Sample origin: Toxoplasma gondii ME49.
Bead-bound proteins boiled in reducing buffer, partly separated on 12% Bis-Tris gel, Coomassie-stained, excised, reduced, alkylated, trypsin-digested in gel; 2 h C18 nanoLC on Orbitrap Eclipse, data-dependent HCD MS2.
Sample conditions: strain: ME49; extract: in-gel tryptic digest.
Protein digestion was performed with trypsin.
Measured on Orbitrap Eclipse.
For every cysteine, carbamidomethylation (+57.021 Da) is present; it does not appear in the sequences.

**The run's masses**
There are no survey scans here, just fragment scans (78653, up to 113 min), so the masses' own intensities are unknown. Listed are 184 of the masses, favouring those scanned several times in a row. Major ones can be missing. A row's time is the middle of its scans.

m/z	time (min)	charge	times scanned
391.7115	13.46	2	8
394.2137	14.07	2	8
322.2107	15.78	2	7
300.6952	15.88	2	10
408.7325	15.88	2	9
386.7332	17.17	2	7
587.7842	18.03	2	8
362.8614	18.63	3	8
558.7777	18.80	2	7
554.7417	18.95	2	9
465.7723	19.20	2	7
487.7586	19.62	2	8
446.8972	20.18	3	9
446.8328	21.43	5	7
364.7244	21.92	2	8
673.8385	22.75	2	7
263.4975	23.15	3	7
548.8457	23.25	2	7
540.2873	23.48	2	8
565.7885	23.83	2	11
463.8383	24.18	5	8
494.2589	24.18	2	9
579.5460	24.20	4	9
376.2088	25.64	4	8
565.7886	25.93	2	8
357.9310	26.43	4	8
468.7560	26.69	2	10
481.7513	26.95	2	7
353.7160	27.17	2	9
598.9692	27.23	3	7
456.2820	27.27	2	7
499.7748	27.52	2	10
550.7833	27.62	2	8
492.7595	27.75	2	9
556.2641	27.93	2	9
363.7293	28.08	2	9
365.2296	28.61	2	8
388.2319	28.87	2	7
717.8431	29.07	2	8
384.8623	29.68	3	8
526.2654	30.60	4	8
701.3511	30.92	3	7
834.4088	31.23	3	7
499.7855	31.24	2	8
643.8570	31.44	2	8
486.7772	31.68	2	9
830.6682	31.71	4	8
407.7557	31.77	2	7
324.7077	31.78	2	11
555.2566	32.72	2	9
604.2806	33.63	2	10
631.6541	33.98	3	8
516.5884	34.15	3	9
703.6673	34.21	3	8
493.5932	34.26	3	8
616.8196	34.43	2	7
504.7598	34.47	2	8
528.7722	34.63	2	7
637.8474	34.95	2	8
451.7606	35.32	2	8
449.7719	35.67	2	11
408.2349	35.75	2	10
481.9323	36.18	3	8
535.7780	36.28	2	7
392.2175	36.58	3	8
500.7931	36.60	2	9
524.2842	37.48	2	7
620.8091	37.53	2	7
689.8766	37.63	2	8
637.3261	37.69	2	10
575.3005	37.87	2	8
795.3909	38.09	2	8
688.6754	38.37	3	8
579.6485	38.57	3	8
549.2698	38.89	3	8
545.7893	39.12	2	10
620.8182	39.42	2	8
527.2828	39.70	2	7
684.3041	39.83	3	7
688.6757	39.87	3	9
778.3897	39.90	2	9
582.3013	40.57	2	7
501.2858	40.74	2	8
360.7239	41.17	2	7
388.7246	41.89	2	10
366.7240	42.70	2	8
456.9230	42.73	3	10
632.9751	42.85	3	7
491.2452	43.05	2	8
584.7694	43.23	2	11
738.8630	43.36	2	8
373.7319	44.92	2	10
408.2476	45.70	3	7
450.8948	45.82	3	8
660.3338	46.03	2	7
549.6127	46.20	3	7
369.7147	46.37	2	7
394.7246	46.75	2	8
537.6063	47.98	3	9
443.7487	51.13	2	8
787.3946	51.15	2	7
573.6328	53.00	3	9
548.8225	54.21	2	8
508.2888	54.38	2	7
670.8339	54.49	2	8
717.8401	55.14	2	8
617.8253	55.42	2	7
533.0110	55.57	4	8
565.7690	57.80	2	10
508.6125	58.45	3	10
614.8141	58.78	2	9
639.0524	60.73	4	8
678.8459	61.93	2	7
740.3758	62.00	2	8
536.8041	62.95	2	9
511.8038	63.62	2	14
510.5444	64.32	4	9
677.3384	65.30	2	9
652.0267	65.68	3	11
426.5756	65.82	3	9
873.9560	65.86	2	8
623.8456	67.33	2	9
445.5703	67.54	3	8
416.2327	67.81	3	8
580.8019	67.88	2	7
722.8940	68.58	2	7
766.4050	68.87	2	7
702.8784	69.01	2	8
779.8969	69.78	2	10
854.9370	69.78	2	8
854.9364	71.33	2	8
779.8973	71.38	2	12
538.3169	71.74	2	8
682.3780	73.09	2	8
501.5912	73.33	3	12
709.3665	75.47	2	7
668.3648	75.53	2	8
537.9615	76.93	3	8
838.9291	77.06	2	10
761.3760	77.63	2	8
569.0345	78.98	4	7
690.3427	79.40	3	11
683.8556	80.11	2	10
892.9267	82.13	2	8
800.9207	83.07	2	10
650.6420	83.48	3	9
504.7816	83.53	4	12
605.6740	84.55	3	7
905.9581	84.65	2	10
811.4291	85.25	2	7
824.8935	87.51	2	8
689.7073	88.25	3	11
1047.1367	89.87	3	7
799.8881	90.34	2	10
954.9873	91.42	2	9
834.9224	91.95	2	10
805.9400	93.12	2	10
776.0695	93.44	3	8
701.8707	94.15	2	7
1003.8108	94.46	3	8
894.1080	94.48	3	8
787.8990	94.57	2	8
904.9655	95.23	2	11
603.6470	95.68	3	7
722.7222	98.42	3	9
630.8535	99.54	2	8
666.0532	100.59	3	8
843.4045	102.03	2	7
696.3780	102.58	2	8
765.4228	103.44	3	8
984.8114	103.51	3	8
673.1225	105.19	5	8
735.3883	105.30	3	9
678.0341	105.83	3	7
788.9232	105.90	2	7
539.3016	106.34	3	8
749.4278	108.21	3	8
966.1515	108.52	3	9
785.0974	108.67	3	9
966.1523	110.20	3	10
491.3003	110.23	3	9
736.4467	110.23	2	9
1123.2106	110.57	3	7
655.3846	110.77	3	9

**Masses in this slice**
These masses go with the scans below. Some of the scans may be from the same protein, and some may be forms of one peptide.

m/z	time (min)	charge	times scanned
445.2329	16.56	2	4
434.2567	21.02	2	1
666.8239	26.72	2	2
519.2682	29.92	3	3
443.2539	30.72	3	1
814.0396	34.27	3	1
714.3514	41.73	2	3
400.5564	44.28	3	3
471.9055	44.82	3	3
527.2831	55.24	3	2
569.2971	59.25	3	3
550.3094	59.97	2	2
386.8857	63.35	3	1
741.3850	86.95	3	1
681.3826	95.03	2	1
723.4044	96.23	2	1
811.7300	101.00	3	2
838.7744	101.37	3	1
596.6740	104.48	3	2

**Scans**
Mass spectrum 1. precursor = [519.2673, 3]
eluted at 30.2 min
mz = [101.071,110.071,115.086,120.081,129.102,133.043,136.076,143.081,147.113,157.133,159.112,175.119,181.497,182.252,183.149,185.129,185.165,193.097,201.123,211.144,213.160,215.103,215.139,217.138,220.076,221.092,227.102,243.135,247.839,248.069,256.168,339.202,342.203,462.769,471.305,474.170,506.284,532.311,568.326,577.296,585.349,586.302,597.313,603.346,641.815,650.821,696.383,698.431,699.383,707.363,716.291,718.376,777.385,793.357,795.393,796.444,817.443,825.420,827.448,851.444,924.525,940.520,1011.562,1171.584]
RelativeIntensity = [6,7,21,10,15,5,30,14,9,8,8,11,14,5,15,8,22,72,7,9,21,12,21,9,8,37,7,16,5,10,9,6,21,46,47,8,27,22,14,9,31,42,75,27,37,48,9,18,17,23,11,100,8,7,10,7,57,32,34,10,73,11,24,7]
Peptide: AALECSPEINPARK
Confidence: 99%
Source protein: Uncharacterized protein (TGME49_265370, A0A125YGW2)
Labelled peaks: a2 115.086 | y1-H2O 129.102 | immonium C(cam) 133.043 | b2 143.081 | y1 147.113 | b3 256.168 | y8^2+ 462.769 | y4 471.305 | int ECSP 474.170 | y9^2+ 506.284 | y5-NH3 568.326 | y10-H2O^2+ 577.296 | y5 585.349 | y10^2+ 586.302 | y11-H2O^2+ 641.815 | y11^2+ 650.821 | y6 698.431 | y12^2+ 707.363 | y8 924.525 | y9 1011.562 | y10 1171.584
Likely also present: IVEVPGGPNR, charge 2, m/z 519.29; its peaks: y1 175.119 | b2 213.160 | b3 342.203 | y6 597.313 | y7 696.383 | y8 825.420

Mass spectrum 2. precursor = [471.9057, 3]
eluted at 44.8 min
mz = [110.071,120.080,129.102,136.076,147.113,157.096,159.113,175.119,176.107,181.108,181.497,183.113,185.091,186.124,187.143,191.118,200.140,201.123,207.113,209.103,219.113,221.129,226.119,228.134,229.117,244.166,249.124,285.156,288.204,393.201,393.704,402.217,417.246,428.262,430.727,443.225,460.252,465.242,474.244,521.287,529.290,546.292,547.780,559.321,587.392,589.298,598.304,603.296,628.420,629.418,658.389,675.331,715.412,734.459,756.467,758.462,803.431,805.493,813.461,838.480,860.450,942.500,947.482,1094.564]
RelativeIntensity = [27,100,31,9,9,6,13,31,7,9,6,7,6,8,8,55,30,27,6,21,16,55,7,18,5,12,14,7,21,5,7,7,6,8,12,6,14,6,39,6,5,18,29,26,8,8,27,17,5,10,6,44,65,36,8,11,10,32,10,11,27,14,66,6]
Peptide: AFTFSGKEEELR
Confidence: 99%
Source protein: AP2 domain transcription factor AP2X-7 (AP2X7, S8GDK2)
Labelled peaks: immonium F 120.080 | y1 175.119 | int GK 186.124 | a2 191.118 | b2 219.113 | int FT-CO 221.129 | int FT 249.124 | y2 288.204 | y6-NH3^2+ 393.704 | y6^2+ 402.217 | y3 417.246 | y7^2+ 430.727 | y8-H2O^2+ 465.242 | y8^2+ 474.244 | y4 546.292 | y9^2+ 547.780 | y10-H2O^2+ 589.298 | y10^2+ 598.304 | y5 675.331 | y6 803.431 | y7 860.450 | y8 947.482 | y9 1094.564

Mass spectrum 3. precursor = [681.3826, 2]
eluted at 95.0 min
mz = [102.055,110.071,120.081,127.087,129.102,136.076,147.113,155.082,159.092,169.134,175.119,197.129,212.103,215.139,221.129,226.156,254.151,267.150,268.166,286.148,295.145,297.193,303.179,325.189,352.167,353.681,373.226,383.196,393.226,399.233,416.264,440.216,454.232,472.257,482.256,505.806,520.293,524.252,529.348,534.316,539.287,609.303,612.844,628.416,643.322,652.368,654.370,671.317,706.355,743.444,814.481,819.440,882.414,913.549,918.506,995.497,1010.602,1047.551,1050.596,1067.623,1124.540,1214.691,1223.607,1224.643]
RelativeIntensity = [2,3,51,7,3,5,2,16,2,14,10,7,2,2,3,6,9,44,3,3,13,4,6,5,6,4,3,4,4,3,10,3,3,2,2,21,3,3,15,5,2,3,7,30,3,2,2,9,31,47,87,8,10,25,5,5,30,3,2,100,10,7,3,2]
Peptide: FFGPVADVLLQR
Confidence: 99%
Source protein: Uncharacterized protein (TGME49_227990, S8G6E6)
Labelled peaks: immonium F 120.081 | int GP-CO 127.087 | int GP 155.082 | int PV-CO 169.134 | y1 175.119 | int PV 197.129 | int GPV 254.151 | a2 267.150 | int PVA 268.166 | b2 295.145 | y2 303.179 | int GPVA 325.189 | b3 352.167 | int PVAD 383.196 | y3-NH3 399.233 | y3 416.264 | y9^2+ 505.806 | y4 529.348 | y10^2+ 534.316 | y5 628.416 | y6 743.444 | y7 814.481 | y8 913.549 | y9 1010.602 | y10-NH3 1050.596 | y10 1067.623 | y11 1214.691

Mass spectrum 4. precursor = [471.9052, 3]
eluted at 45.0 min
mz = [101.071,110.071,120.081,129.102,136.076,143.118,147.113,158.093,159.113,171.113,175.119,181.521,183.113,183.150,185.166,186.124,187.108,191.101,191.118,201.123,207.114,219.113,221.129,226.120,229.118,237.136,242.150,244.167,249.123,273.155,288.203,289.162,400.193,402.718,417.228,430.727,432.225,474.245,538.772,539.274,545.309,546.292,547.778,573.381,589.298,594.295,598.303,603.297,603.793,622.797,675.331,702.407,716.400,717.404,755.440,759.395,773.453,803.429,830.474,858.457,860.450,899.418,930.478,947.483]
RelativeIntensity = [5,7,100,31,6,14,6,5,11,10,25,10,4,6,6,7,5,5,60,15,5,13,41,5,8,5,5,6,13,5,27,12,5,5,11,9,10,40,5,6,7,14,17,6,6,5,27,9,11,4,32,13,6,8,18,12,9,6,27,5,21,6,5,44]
Same precursor as scan 2 and at about the same time. Recurring here: scan 2's y5, y6, y7, y7^2+, y8, y8^2+, y9^2+ and y10^2+.
Peptide: AFTFSGKEEELR
Confidence: 99%
Source protein: AP2 domain transcription factor AP2X-7 (AP2X7, S8GDK2)
Labelled peaks: immonium F 120.081 | y1-NH3 158.093 | y1 175.119 | int GK 186.124 | a2 191.118 | b2 219.113 | int FT-CO 221.129 | int FT 249.123 | int SGK 273.155 | y2 288.203 | y7^2+ 430.727 | y8^2+ 474.245 | y9-H2O^2+ 538.772 | y9-H2O^2+ iso1 539.274 | y4 546.292 | y9^2+ 547.778 | y10-H2O^2+ 589.298 | y10^2+ 598.303 | y5 675.331 | y6 803.429 | y7 860.450 | y8 947.483
Likely also present: GSQFHVWGVQGGR, charge 3, m/z 472.24; its peaks: y3 289.162 | y7 759.395 | y8 858.457 | b8 899.418

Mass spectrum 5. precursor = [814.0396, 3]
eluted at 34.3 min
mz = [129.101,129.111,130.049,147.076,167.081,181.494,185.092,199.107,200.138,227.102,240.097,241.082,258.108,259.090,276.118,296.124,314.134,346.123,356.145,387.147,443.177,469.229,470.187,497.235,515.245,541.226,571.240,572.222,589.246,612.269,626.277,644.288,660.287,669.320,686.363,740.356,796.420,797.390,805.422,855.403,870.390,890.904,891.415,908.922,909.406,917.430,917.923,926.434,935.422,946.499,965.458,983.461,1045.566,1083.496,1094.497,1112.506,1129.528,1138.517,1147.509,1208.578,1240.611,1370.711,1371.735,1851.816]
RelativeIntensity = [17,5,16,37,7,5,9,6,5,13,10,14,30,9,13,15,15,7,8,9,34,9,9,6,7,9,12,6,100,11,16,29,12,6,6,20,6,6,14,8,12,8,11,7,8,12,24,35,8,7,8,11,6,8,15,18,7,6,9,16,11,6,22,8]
Peptide: EGAKEEPELEKPEENAAPSEEQ
Confidence: 99%
Source protein: AP2 domain transcription factor AP2X-7 (AP2X7, S8GDK2)
Labelled peaks: y1-NH3 130.049 | y1 147.076 | b4-NH3^2+ 185.092 | int EP-CO 199.107 | int AK 200.138 | int EP 227.102 | b3-H2O 240.097 | b3 258.108 | y2-NH3 259.090 | y2 276.118 | b6-NH3^2+ 314.134 | int SEE 346.123 | int EEP 356.145 | y3-H2O 387.147 | int PSEE 443.177 | int EPEL 469.229 | int PEEN 470.187 | b5-H2O 497.235 | b5 515.245 | int PEENA 541.226 | y5-H2O 571.240 | y5-NH3 572.222 | y5 589.246 | b6-H2O 626.277 | b6 644.288 | y6 660.287 | b12^2+ 669.320 | b15^2+ 855.403 | b8 870.390 | b16^2+ 890.904 | b17-H2O^2+ 917.430 | b17-NH3^2+ 917.923 | b17^2+ 926.434 | b9-H2O 965.458 | b9 983.461 | y19-NH3^2+ 1083.496 | b10-H2O 1094.497 | b10 1112.506 | b21-H2O^2+ 1138.517 | b21^2+ 1147.509 | b11 1240.611

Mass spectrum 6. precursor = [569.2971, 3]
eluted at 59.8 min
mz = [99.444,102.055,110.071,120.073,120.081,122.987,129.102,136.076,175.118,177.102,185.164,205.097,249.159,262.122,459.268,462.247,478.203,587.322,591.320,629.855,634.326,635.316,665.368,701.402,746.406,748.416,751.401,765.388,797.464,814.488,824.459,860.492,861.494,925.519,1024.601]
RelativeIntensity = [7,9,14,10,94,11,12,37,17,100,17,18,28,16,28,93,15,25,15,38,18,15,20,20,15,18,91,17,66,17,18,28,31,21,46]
Peptide: GFGDAPHVQPLQGGLGR
Confidence: 99%
Source protein: DNA 3'-5' helicase (TGME49_269660, S8G9E4)
Labelled peaks: immonium H 110.071 | immonium F 120.081 | y1 175.118 | a2 177.102 | b2 205.097 | b3 262.122 | y5 459.268 | int PHVQ 462.247 | y6 587.322 | y12^2+ 629.855 | y13^2+ 665.368 | y15^2+ 751.401 | y8 797.464 | y9 925.519 | y10 1024.601

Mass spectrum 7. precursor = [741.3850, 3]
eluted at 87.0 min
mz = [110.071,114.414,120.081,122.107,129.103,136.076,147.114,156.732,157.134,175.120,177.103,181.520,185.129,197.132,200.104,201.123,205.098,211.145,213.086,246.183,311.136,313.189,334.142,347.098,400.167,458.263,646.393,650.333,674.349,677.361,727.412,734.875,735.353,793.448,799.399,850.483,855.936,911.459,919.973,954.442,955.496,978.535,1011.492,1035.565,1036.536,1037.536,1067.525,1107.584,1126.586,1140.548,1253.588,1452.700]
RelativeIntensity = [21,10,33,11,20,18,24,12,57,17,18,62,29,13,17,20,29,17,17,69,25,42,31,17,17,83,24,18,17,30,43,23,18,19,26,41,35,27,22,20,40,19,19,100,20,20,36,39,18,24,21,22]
Peptide: ALQAQLEDFVAHEQALPDVK
Confidence: 99%
Source protein: Uncharacterized protein (TGME49_202040, S8GNY1)
Labelled peaks: immonium H 110.071 | immonium F 120.081 | y1-H2O 129.103 | y1 147.114 | a2 157.134 | b2 185.129 | int QA 200.104 | int LP 211.145 | int PD 213.086 | y2 246.183 | b3 313.189 | y4 458.263 | y12^2+ 677.361 | y13^2+ 734.875 | y14^2+ 799.399 | y15^2+ 855.936 | y16-NH3^2+ 911.459 | y16^2+ 919.973 | y17^2+ 955.496 | y9 1036.536 | y9 iso1 1037.536 | y10 1107.584 | b13 1452.700
Likely also present: GFEIGQGFASVTLR, charge 2, m/z 741.39; its peaks: y1 175.120 | b2 205.098 | b3 334.142 | y6 646.393 | y8 850.483 | y9 978.535 | y10 1035.565

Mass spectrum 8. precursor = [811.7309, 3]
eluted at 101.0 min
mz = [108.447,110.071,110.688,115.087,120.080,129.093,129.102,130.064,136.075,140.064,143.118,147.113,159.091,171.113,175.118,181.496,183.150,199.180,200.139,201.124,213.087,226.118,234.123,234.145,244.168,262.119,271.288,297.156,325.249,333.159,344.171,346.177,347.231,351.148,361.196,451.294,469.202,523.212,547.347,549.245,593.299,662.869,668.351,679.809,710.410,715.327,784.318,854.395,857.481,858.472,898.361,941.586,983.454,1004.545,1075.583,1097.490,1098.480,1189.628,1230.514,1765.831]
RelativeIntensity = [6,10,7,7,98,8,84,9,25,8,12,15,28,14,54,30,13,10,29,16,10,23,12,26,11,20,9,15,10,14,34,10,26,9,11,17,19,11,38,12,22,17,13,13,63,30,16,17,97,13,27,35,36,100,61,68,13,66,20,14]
Peptide: AKPQAGDEGENFNAFFYSLISK
Confidence: 99%
Source protein: DNA 3'-5' helicase (TGME49_269660, S8G9E4)
Labelled peaks: immonium F 120.080 | y1-H2O 129.102 | immonium Y 136.075 | y1 147.113 | b2 200.139 | int SL 201.124 | int PQ 226.118 | int NF-CO 234.123 | y2 234.145 | int NF 262.119 | int PQA 297.156 | int FNA 333.159 | y3 347.231 | int PQAGD 469.202 | y5 547.347 | b11^2+ 549.245 | b13^2+ 679.809 | y6 710.410 | b14^2+ 715.327 | b9 854.395 | y7 857.481 | b10 983.454 | y8 1004.545 | y9 1075.583 | b11 1097.490 | y10 1189.628 | y15 1765.831

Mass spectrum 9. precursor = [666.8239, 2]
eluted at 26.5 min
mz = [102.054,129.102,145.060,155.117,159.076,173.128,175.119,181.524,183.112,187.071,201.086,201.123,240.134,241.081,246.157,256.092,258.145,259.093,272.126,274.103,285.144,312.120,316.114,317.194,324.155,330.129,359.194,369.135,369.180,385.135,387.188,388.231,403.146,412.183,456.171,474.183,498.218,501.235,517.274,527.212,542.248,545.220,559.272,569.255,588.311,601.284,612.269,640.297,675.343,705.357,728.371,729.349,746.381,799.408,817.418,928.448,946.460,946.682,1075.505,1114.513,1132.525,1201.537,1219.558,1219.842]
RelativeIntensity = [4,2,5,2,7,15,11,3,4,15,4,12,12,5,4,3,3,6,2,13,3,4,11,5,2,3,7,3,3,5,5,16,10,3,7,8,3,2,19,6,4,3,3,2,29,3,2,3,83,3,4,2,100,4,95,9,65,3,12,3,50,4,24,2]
Peptide: LSGEEAASAEAAAR
Confidence: 99%
Source protein: AP2 domain transcription factor AP2X-7 (AP2X7, S8GDK2)
Labelled peaks: immonium E 102.054 | int SG 145.060 | int AS 159.076 | a2 173.128 | y1 175.119 | b2-H2O 183.112 | int GE 187.071 | int EA 201.086 | b2 201.123 | b3-H2O 240.134 | int EE-H2O 241.081 | y2 246.157 | int SGE-H2O 256.092 | b3 258.145 | int EE 259.093 | int EAA 272.126 | int SGE 274.103 | int EEA-H2O 312.120 | int GEE 316.114 | y3 317.194 | int EEA 330.129 | a4 359.194 | b4-H2O 369.180 | b4 387.188 | y4 388.231 | int SGEE 403.146 | b5-H2O 498.218 | y5 517.274 | b6-H2O 569.255 | y6 588.311 | b7-H2O 640.297 | y7 675.343 | y8-H2O 728.371 | y8-NH3 729.349 | y8 746.381 | y9-H2O 799.408 | y9 817.418 | y10-H2O 928.448 | y10 946.460 | y11 1075.505 | y12-H2O 1114.513 | y12 1132.525 | y13-H2O 1201.537 | y13 1219.558

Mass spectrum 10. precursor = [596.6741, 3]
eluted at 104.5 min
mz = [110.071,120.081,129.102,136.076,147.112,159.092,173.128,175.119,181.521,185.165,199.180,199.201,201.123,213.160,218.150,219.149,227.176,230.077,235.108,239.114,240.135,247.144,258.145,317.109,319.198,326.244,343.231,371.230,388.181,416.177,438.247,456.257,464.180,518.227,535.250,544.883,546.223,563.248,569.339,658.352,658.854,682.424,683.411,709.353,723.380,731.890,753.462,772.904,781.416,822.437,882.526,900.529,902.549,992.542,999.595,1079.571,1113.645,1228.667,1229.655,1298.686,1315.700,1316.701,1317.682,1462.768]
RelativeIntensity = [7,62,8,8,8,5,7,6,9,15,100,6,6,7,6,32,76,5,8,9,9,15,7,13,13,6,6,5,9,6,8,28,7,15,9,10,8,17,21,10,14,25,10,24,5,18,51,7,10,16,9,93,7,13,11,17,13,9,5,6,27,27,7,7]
Peptide: ILVFSDNVFALLHTAK
Confidence: 99%
Source protein: DNA 3'-5' helicase (TGME49_269660, S8G9E4)
Labelled peaks: immonium H 110.071 | immonium F 120.081 | y1-H2O 129.102 | y1 147.112 | int LV-CO 185.165 | a2 199.180 | y2-NH3 201.123 | int LV 213.160 | y2 218.150 | int VF-CO 219.149 | b2 227.176 | int DN 230.077 | int FS 235.108 | int HT 239.114 | int VF 247.144 | int SDN 317.109 | y3 319.198 | b3 326.244 | int SDNV 416.177 | y4-H2O 438.247 | y4 456.257 | int FSDN 464.180 | y5 569.339 | y12^2+ 658.352 | y12^2+ iso1 658.854 | y6 682.424 | y13-NH3^2+ 723.380 | y13^2+ 731.890 | y7 753.462 | y14-NH3^2+ 772.904 | y14^2+ 781.416 | y8-H2O 882.526 | y8 900.529 | y9 999.595 | y10 1113.645 | y11 1228.667 | y12-NH3 1298.686 | y12 1315.700 | y12 iso1 1316.701 | y13 1462.768

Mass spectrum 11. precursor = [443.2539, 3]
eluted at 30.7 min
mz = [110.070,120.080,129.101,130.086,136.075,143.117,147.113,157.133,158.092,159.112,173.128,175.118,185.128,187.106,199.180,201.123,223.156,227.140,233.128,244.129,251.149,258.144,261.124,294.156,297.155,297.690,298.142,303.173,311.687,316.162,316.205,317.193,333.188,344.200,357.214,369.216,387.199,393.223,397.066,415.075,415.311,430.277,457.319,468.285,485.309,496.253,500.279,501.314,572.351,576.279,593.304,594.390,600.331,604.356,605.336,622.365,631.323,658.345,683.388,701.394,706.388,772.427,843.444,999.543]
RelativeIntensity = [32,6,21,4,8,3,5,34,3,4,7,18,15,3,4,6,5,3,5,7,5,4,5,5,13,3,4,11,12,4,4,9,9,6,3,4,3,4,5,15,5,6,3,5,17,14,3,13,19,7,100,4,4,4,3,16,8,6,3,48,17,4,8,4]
Peptide: KTVGVHLPYTGR
Confidence: 99%
Source protein: Uncharacterized protein (TGME49_265370, A0A125YGW2)
Labelled peaks: immonium H 110.070 | immonium Y 136.075 | y1-NH3 158.092 | int TV-CO 173.128 | y1 175.118 | int TV 201.123 | int HL-CO 223.156 | int PY-CO 233.128 | int HL 251.149 | int TVG 258.144 | int PY 261.124 | int GVH 294.156 | y5^2+ 297.155 | b6-NH3^2+ 303.173 | b6^2+ 311.687 | y3-NH3 316.162 | y3 333.188 | int TVGV 357.214 | b4-NH3 369.216 | int VGVH 393.223 | b5-NH3 468.285 | b5 485.309 | y4 496.253 | y5-NH3 576.279 | y5 593.304 | y11^2+ 600.331 | b6-H2O 604.356 | b6-NH3 605.336 | b6 622.365 | y6 706.388 | y7 843.444 | y9 999.543

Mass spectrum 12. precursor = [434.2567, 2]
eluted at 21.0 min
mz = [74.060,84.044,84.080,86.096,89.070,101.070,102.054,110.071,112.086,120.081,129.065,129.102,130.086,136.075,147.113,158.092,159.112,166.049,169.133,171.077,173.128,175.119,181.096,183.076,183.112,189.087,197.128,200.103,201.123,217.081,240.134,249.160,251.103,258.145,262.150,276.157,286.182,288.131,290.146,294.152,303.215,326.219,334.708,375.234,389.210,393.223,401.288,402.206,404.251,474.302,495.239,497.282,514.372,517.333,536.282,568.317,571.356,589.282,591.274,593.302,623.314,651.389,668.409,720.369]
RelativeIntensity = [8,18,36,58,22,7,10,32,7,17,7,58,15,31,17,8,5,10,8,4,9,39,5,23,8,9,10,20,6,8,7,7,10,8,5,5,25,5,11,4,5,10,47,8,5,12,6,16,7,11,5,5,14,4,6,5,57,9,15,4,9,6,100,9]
Peptide: AQPPVLSR
Confidence: 99%
Source protein: Uncharacterized protein (TGME49_227990, S8G6E6)
Labelled peaks: immonium Q-NH3 84.044 | immonium L/I 86.096 | immonium Q 101.070 | immonium R-NH3 112.086 | y1-NH3 158.092 | int PV-CO 169.133 | int LS-CO 173.128 | y1 175.119 | b2-NH3 183.076 | int LS-H2O 183.112 | int PV 197.128 | b2 200.103 | int LS 201.123 | y2 262.150 | y5^2+ 286.182 | y6^2+ 334.708 | y3 375.234 | y4 474.302 | y5 571.356 | y6 668.409

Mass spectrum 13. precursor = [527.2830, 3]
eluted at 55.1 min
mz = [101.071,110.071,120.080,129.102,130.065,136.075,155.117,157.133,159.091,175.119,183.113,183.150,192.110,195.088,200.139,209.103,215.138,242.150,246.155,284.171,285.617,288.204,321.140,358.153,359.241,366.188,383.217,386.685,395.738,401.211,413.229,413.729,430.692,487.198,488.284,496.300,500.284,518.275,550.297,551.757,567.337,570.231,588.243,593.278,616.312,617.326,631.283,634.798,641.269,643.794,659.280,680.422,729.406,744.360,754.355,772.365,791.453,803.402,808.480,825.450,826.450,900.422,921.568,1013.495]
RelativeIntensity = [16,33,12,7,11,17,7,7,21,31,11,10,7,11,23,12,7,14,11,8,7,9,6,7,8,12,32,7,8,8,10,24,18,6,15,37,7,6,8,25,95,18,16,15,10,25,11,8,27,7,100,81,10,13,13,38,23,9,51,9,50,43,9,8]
Peptide: HGYETALQLAIHAR
Confidence: 99%
Source protein: AP2 domain transcription factor AP2X-7 (AP2X7, S8GDK2)
Labelled peaks: immonium Q 101.071 | immonium H 110.071 | immonium Y 136.075 | y1 175.119 | y3^2+ 192.110 | b2 195.088 | int LQ 242.150 | y2 246.155 | y5^2+ 284.171 | b5-H2O^2+ 285.617 | b6-H2O^2+ 321.140 | b3 358.153 | y3-NH3 366.188 | y3 383.217 | b7^2+ 386.685 | b4 487.198 | y4 496.300 | y5 567.337 | b5-H2O 570.231 | b5 588.243 | a6 631.283 | b6-H2O 641.269 | b6 659.280 | y6 680.422 | b7-H2O 754.355 | b7 772.365 | y7-NH3 791.453 | y7 808.480 | b8 900.422 | y8 921.568
Likely also present: HAEHRNDLETTWEEALR, charge 4, m/z 527.50; its peaks: b2 209.103 | y2 288.204 | y3 359.241 | y4 488.284 | y5 617.326 | y6 803.402

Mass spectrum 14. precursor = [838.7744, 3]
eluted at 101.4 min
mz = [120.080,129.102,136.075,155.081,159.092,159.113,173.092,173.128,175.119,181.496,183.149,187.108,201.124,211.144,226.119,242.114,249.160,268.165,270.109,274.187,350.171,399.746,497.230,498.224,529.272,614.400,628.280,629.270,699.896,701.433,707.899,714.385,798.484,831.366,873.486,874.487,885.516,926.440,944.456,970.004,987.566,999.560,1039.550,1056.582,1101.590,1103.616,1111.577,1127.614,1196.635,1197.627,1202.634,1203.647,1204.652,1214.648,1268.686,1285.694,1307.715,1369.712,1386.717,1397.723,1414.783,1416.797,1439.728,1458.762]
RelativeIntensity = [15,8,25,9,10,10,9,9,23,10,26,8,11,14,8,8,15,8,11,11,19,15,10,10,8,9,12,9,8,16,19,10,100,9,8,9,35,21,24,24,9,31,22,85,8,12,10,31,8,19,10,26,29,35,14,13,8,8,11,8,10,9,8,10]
Peptide: EASLNMANLIATASAGNSPSGGLIVR
Confidence: 99%
Source protein: AP2 domain transcription factor AP2X-7 (AP2X7, S8GDK2)
Labelled peaks: a2 173.092 | int SL-CO 173.128 | y1 175.119 | int SL 201.124 | int PSG 242.114 | b3-H2O 270.109 | y2 274.187 | y8^2+ 399.746 | b5-H2O 497.230 | b5-NH3 498.224 | y6 614.400 | b6-H2O 628.280 | y7 701.433 | y8 798.484 | b8 831.366 | y9 885.516 | b9-H2O 926.440 | b9 944.456 | y10 999.560 | y11-NH3 1039.550 | y11 1056.582 | y12 1127.614 | y13-H2O 1196.635 | y13-NH3 1197.627 | y13 1214.648 | y14 1285.694 | y15-NH3 1369.712

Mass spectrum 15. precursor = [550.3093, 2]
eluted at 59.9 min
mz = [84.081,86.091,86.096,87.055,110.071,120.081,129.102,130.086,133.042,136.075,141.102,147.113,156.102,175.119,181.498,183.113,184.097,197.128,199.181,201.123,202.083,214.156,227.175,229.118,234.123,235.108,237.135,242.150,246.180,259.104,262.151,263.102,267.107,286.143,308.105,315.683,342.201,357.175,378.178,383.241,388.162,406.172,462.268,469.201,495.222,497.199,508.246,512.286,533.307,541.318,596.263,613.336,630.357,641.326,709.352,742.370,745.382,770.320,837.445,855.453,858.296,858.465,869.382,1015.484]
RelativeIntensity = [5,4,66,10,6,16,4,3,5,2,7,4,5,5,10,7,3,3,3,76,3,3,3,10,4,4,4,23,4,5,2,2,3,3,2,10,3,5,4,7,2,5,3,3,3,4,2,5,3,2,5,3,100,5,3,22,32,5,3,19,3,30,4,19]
Peptide: GAILDPASLSR
Confidence: 99%
Source protein: AP2 domain transcription factor AP2X-7 (AP2X7, S8GDK2)
Labelled peaks: immonium L/I 86.096 | y1 175.119 | int SL-H2O 183.113 | int IL-CO 199.181 | int SL 201.123 | a3 214.156 | int IL 227.175 | b3 242.150 | y2 262.151 | y6^2+ 315.683 | int ILD 342.201 | y4 462.268 | y5 533.307 | y6-NH3 613.336 | y6 630.357 | y7 745.382 | y8 858.465
Likely also present: DLGSNFCLTEEHVK, charge 3, m/z 550.26; its peaks: y1 147.113 | b2 229.118 | y2 246.180 | y3 383.241 | y4 512.286 | y5 641.326 | y6 742.370 | y7 855.453 | y8 1015.484

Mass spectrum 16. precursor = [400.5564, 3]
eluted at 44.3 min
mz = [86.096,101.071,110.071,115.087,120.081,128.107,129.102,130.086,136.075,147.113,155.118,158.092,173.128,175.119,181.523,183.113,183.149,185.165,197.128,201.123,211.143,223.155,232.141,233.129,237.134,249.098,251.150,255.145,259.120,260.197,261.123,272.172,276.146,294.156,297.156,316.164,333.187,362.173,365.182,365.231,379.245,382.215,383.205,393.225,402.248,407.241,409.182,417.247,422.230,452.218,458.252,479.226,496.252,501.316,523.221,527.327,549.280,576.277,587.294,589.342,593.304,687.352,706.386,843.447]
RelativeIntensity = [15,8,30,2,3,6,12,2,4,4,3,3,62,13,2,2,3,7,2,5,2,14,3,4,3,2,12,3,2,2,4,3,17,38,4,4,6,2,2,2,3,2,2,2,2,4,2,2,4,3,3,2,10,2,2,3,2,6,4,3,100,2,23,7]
Compared with scan 11, the neutral mass is about 128.09 Da lighter. The peaks in common include scan 11's y1, y3, y4, y5, y5^2+, y6 and y7.
Peptide: TVGVHLPYTGR
Confidence: 99%
Source protein: Uncharacterized protein (TGME49_265370, A0A125YGW2)
Labelled peaks: immonium L/I 86.096 | immonium H 110.071 | immonium Y 136.075 | y1-NH3 158.092 | a2 173.128 | y1 175.119 | b2-H2O 183.113 | int LP-CO 183.149 | b2 201.123 | int LP 211.143 | int HL-CO 223.155 | y2 232.141 | int PY-CO 233.129 | int VH 237.134 | int HL 251.150 | int PY 261.123 | int GVH 294.156 | y5^2+ 297.156 | y3-NH3 316.164 | y3 333.187 | int PYT 362.173 | int VGVH 393.225 | int GVHL 407.241 | y7^2+ 422.230 | y4-NH3 479.226 | y4 496.252 | y5-NH3 576.277 | b6-H2O 589.342 | y5 593.304 | y6 706.386 | y7 843.447

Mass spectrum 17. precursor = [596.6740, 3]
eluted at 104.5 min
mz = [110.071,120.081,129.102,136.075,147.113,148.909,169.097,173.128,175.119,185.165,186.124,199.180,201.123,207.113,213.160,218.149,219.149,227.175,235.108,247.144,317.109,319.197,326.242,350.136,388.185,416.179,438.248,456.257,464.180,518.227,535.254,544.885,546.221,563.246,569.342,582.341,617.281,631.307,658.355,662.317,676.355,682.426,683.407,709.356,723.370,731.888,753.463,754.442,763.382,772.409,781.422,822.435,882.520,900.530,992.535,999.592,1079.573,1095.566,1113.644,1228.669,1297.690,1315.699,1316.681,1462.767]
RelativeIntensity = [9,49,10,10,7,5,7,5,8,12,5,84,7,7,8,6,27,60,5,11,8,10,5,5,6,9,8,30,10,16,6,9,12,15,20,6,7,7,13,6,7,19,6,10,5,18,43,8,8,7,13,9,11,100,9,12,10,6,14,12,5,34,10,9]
Same precursor as scan 10 and at about the same time. The peaks in common include that scan's y9, y10, y11, y12, y12^2+, y13, y13^2+ and y14^2+.
Peptide: ILVFSDNVFALLHTAK
Confidence: 99%
Source protein: DNA 3'-5' helicase (TGME49_269660, S8G9E4)
Labelled peaks: immonium H 110.071 | immonium F 120.081 | y1-H2O 129.102 | y1 147.113 | int LV-CO 185.165 | a2 199.180 | y2-NH3 201.123 | int FS-CO 207.113 | int LV 213.160 | y2 218.149 | int VF-CO 219.149 | b2 227.175 | int FS 235.108 | int VF 247.144 | int SDN 317.109 | y3 319.197 | b3 326.242 | int FSD 350.136 | int SDNV 416.179 | y4-H2O 438.248 | y4 456.257 | int FSDN 464.180 | y5 569.342 | y12^2+ 658.355 | y6 682.426 | y13-NH3^2+ 723.370 | y13^2+ 731.888 | y7 753.463 | y14^2+ 781.422 | y8-H2O 882.520 | y8 900.530 | y9 999.592 | y10 1113.644 | y11 1228.669 | y12-H2O 1297.690 | y12 1315.699 | y13 1462.767

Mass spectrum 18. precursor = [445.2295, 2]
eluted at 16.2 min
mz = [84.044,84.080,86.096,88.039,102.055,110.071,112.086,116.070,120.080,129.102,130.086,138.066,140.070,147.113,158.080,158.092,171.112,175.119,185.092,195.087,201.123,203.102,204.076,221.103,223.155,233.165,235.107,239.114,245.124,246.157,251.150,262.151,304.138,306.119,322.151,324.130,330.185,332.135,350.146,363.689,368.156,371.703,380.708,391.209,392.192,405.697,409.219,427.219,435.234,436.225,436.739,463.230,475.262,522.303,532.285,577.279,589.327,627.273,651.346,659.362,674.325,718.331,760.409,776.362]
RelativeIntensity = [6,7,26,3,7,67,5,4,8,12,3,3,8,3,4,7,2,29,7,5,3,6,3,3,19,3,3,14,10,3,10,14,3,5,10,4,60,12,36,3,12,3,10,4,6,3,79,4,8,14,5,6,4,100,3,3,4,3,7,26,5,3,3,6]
Peptide: ETHIFSR
Confidence: 99%
Source protein: Uncharacterized protein (TGME49_265370, A0A125YGW2)
Labelled peaks: immonium E-H2O 84.044 | immonium L/I 86.096 | a1 102.055 | immonium H 110.071 | immonium R-NH3 112.086 | immonium F 120.080 | y1-NH3 158.092 | y1 175.119 | a2 203.102 | int TH-H2O 221.103 | int HI-CO 223.155 | int FS 235.107 | int TH 239.114 | y2-NH3 245.124 | int HI 251.150 | y2 262.151 | y5^2+ 330.185 | b3-H2O 350.146 | b3 368.156 | y6-H2O^2+ 371.703 | y6^2+ 380.708 | y3-H2O 391.209 | y3-NH3 392.192 | y3 409.219 | precursor-H2O^2+ 436.225 | b4-H2O 463.230 | y4 522.303 | y5 659.362 | y6 760.409

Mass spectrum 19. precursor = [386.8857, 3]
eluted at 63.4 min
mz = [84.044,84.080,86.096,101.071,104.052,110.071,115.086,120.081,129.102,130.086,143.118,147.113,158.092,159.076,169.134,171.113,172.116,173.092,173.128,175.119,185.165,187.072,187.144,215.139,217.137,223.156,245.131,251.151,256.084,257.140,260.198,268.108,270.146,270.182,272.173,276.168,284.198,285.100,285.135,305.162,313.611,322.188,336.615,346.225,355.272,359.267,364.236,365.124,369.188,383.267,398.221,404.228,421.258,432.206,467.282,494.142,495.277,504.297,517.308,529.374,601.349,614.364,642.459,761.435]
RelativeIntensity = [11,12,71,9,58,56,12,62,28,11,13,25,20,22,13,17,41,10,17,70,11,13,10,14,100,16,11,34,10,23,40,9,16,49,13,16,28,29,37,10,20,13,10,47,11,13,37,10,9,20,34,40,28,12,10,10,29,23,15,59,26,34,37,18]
Peptide: LFHFPLQTR
Confidence: 99%
Source protein: Uncharacterized protein (TGME49_202040, S8GNY1)
Labelled peaks: immonium Q-NH3 84.044 | immonium L/I 86.096 | immonium Q 101.071 | immonium H 110.071 | immonium F 120.081 | y1-NH3 158.092 | y1 175.119 | y2 276.168 | b3 398.221 | y3 404.228 | int FHF 432.206 | int HFPL 495.277 | y4 517.308 | y5 614.364 | y6 761.435

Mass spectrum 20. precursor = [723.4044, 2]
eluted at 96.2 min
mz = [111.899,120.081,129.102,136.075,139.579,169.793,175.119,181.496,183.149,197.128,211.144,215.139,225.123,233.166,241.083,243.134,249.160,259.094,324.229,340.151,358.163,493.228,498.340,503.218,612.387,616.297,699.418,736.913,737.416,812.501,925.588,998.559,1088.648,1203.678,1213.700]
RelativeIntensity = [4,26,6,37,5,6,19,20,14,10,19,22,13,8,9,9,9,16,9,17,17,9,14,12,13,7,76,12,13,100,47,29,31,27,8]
Peptide: ELDYLLSNPLIR
Confidence: 99%
Source protein: DNA 3'-5' helicase (TGME49_269660, S8G9E4)
Labelled peaks: immonium Y 136.075 | y1 175.119 | int PL-CO 183.149 | int PL 211.144 | a2 215.139 | b2-H2O 225.123 | b2 243.134 | int PLI 324.229 | b3-H2O 340.151 | b3 358.163 | y4 498.340 | b4-H2O 503.218 | y5 612.387 | b5-H2O 616.297 | y6 699.418 | y7 812.501 | y8 925.588 | y9 1088.648 | y10 1203.678

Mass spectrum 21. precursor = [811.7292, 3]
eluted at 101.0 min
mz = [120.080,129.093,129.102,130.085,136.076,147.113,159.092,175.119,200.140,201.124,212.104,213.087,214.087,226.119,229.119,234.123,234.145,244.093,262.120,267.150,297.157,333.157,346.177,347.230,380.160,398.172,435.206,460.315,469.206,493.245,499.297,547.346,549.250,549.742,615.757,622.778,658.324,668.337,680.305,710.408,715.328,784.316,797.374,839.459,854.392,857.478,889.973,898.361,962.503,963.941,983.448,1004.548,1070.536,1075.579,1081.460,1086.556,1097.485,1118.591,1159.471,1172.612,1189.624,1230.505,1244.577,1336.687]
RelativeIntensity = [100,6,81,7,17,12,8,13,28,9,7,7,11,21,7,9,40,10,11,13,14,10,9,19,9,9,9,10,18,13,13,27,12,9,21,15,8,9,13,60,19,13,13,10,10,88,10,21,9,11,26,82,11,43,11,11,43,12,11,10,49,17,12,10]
The same precursor as scan 8 and at about the same time. Shared peaks include scan 8's y2, y3, y5, y6, y7, y8, y9 and y10.
Peptide: AKPQAGDEGENFNAFFYSLISK
Confidence: 99%
Source protein: DNA 3'-5' helicase (TGME49_269660, S8G9E4)
Labelled peaks: immonium F 120.080 | y1-H2O 129.102 | y1-NH3 130.085 | immonium Y 136.076 | y1 147.113 | b2 200.140 | int SL 201.124 | int PQ 226.119 | int NF-CO 234.123 | y2 234.145 | int EN 244.093 | int NF 262.120 | int PQA 297.157 | int FNA 333.157 | y3 347.230 | int FYS-H2O 380.160 | int FYS 398.172 | y4 460.315 | int PQAGD 469.206 | y5 547.346 | b11^2+ 549.250 | b12^2+ 622.778 | b7 668.337 | y6 710.408 | b14^2+ 715.328 | b8 797.374 | y7-H2O 839.459 | b9 854.392 | y7 857.478 | b10 983.448 | y8 1004.548 | y9 1075.579 | b11 1097.485 | y10-NH3 1172.612 | y10 1189.624 | y11 1336.687

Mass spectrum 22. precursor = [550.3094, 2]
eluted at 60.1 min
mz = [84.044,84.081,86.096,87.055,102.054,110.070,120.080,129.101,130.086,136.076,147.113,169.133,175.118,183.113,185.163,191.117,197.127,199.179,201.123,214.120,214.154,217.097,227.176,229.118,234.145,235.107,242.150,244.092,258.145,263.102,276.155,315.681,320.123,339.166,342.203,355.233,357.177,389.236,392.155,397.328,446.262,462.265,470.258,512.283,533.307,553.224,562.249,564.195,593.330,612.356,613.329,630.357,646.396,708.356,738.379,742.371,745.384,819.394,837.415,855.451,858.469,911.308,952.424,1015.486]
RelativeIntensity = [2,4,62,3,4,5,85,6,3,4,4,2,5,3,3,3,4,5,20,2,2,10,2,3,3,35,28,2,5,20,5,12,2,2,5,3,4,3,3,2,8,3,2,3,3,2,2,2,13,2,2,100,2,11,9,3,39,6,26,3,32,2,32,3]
The same precursor as scan 15 and at about the same time. Shared peaks include scan 15's b3, y1, y4, y5, y6, y6^2+, y7 and y8.
Peptide: GAILDPASLSR
Confidence: 99%
Source protein: AP2 domain transcription factor AP2X-7 (AP2X7, S8GDK2)
Labelled peaks: immonium L/I 86.096 | y1 175.118 | int SL-H2O 183.113 | int IL-CO 199.179 | int SL 201.123 | a3 214.154 | int IL 227.176 | b3 242.150 | y6^2+ 315.681 | int ILD 342.203 | b4 355.233 | y4 462.265 | b5 470.258 | y5 533.307 | y6-NH3 613.329 | y6 630.357 | y7 745.384 | y8 858.469
Likely also present: DLGSNFCLTEEHVK, charge 3, m/z 550.26; its peaks: y1 147.113 | b2 229.118 | y4 512.283 | y6 742.371 | y7 855.451 | y8 1015.486

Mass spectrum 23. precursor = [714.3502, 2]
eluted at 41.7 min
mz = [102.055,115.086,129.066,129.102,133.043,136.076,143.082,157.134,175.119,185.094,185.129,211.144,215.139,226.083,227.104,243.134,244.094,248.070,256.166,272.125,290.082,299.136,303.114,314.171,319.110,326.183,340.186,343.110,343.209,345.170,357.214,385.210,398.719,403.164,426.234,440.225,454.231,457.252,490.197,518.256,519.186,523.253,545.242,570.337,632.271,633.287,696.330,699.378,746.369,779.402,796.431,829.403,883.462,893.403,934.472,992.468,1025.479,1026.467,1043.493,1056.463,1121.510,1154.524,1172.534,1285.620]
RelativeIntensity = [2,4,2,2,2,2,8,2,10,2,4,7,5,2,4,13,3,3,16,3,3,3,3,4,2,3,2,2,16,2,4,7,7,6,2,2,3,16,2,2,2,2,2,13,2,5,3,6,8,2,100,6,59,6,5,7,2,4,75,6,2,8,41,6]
Relative to scan 1, this peptide measures about 128.09 Da lighter. The peaks in common include scan 1's b2 and b3. Shifted by that mass, divided by the ion's charge: that scan's y4 to 343.209 (y3 here), y5 to 457.252 (y4 here), y6 to 570.337 (y5 here), y8 to 796.431 (y7 here), y8^2+ to 398.719 (y7^2+ here).
Peptide: AALECSPEINPAR
Confidence: 99%
Source protein: Uncharacterized protein (TGME49_265370, A0A125YGW2)
Labelled peaks: immonium E 102.055 | a2 115.086 | immonium C(cam) 133.043 | b2 143.082 | int AL-CO 157.134 | y1 175.119 | int SP 185.094 | int AL 185.129 | int LE-CO 215.139 | int PE 227.104 | int LE 243.134 | int CS 248.070 | b3 256.166 | int EC 290.082 | int ALE 314.171 | y3-NH3 326.183 | int PEI 340.186 | y3 343.209 | a4 357.214 | b4 385.210 | y7^2+ 398.719 | int LEC 403.164 | y4-NH3 440.225 | int PEIN 454.231 | y4 457.252 | int LECS 490.197 | b5 545.242 | y5 570.337 | b6 632.271 | y6 699.378 | y7-NH3 779.402 | y7 796.431 | y8 883.462 | y9-H2O 1025.479 | y9-NH3 1026.467 | y9 1043.493 | y10-H2O 1154.524 | y10 1172.534 | y11 1285.620

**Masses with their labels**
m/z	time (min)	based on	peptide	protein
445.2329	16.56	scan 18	ETHIFSR	Uncharacterized protein (A0A125YGW2)
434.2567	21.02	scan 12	AQPPVLSR	Uncharacterized protein (S8G6E6)
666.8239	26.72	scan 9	LSGEEAASAEAAAR	AP2X7
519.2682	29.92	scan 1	AALECSPEINPARK	Uncharacterized protein (A0A125YGW2)
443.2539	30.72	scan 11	KTVGVHLPYTGR	Uncharacterized protein (A0A125YGW2)
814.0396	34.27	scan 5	EGAKEEPELEKPEENAAPSEEQ	AP2X7
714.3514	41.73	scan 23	AALECSPEINPAR	Uncharacterized protein (A0A125YGW2)
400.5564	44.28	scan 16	TVGVHLPYTGR	Uncharacterized protein (A0A125YGW2)
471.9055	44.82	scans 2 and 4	AFTFSGKEEELR	AP2X7
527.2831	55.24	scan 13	HGYETALQLAIHAR	AP2X7
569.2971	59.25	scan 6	GFGDAPHVQPLQGGLGR	DNA 3'-5' helicase (S8G9E4)
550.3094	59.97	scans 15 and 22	GAILDPASLSR	AP2X7
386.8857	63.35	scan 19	LFHFPLQTR	Uncharacterized protein (S8GNY1)
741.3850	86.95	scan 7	ALQAQLEDFVAHEQALPDVK	Uncharacterized protein (S8GNY1)
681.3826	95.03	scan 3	FFGPVADVLLQR	Uncharacterized protein (S8G6E6)
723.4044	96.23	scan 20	ELDYLLSNPLIR	DNA 3'-5' helicase (S8G9E4)
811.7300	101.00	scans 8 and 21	AKPQAGDEGENFNAFFYSLISK	DNA 3'-5' helicase (S8G9E4)
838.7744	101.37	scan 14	EASLNMANLIATASAGNSPSGGLIVR	AP2X7
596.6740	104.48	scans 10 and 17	ILVFSDNVFALLHTAK	DNA 3'-5' helicase (S8G9E4)

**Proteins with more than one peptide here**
- Scans 1, 11, 16, 18 and 23: 5 peptides of Uncharacterized protein (TGME49_265370, A0A125YGW2). These scans cover residues 16-47 of its 142 residues.
- Scans 2, 4, 5, 9, 13, 14, 15 and 22: 6 peptides of AP2 domain transcription factor AP2X-7 (AP2X7, S8GDK2). These scans cover residues 1369-1382, 1493-1517, 1632-1657, 1779-1790 and 1848-1869 of its 1869 residues.
- Scans 3 and 12: 2 peptides of Uncharacterized protein (TGME49_227990, S8G6E6). These scans cover residues 283-290 and 830-841 of its 905 residues.
- Scans 6, 8, 10, 17, 20 and 21: 4 peptides of DNA 3'-5' helicase (TGME49_269660, S8G9E4). These scans cover residues 249-260, 717-732, 805-826 and 938-954 of its 997 residues.
- Scans 7 and 19: 2 peptides of Uncharacterized protein (TGME49_202040, S8GNY1). These scans cover residues 597-616 and 833-841 of its 1047 residues.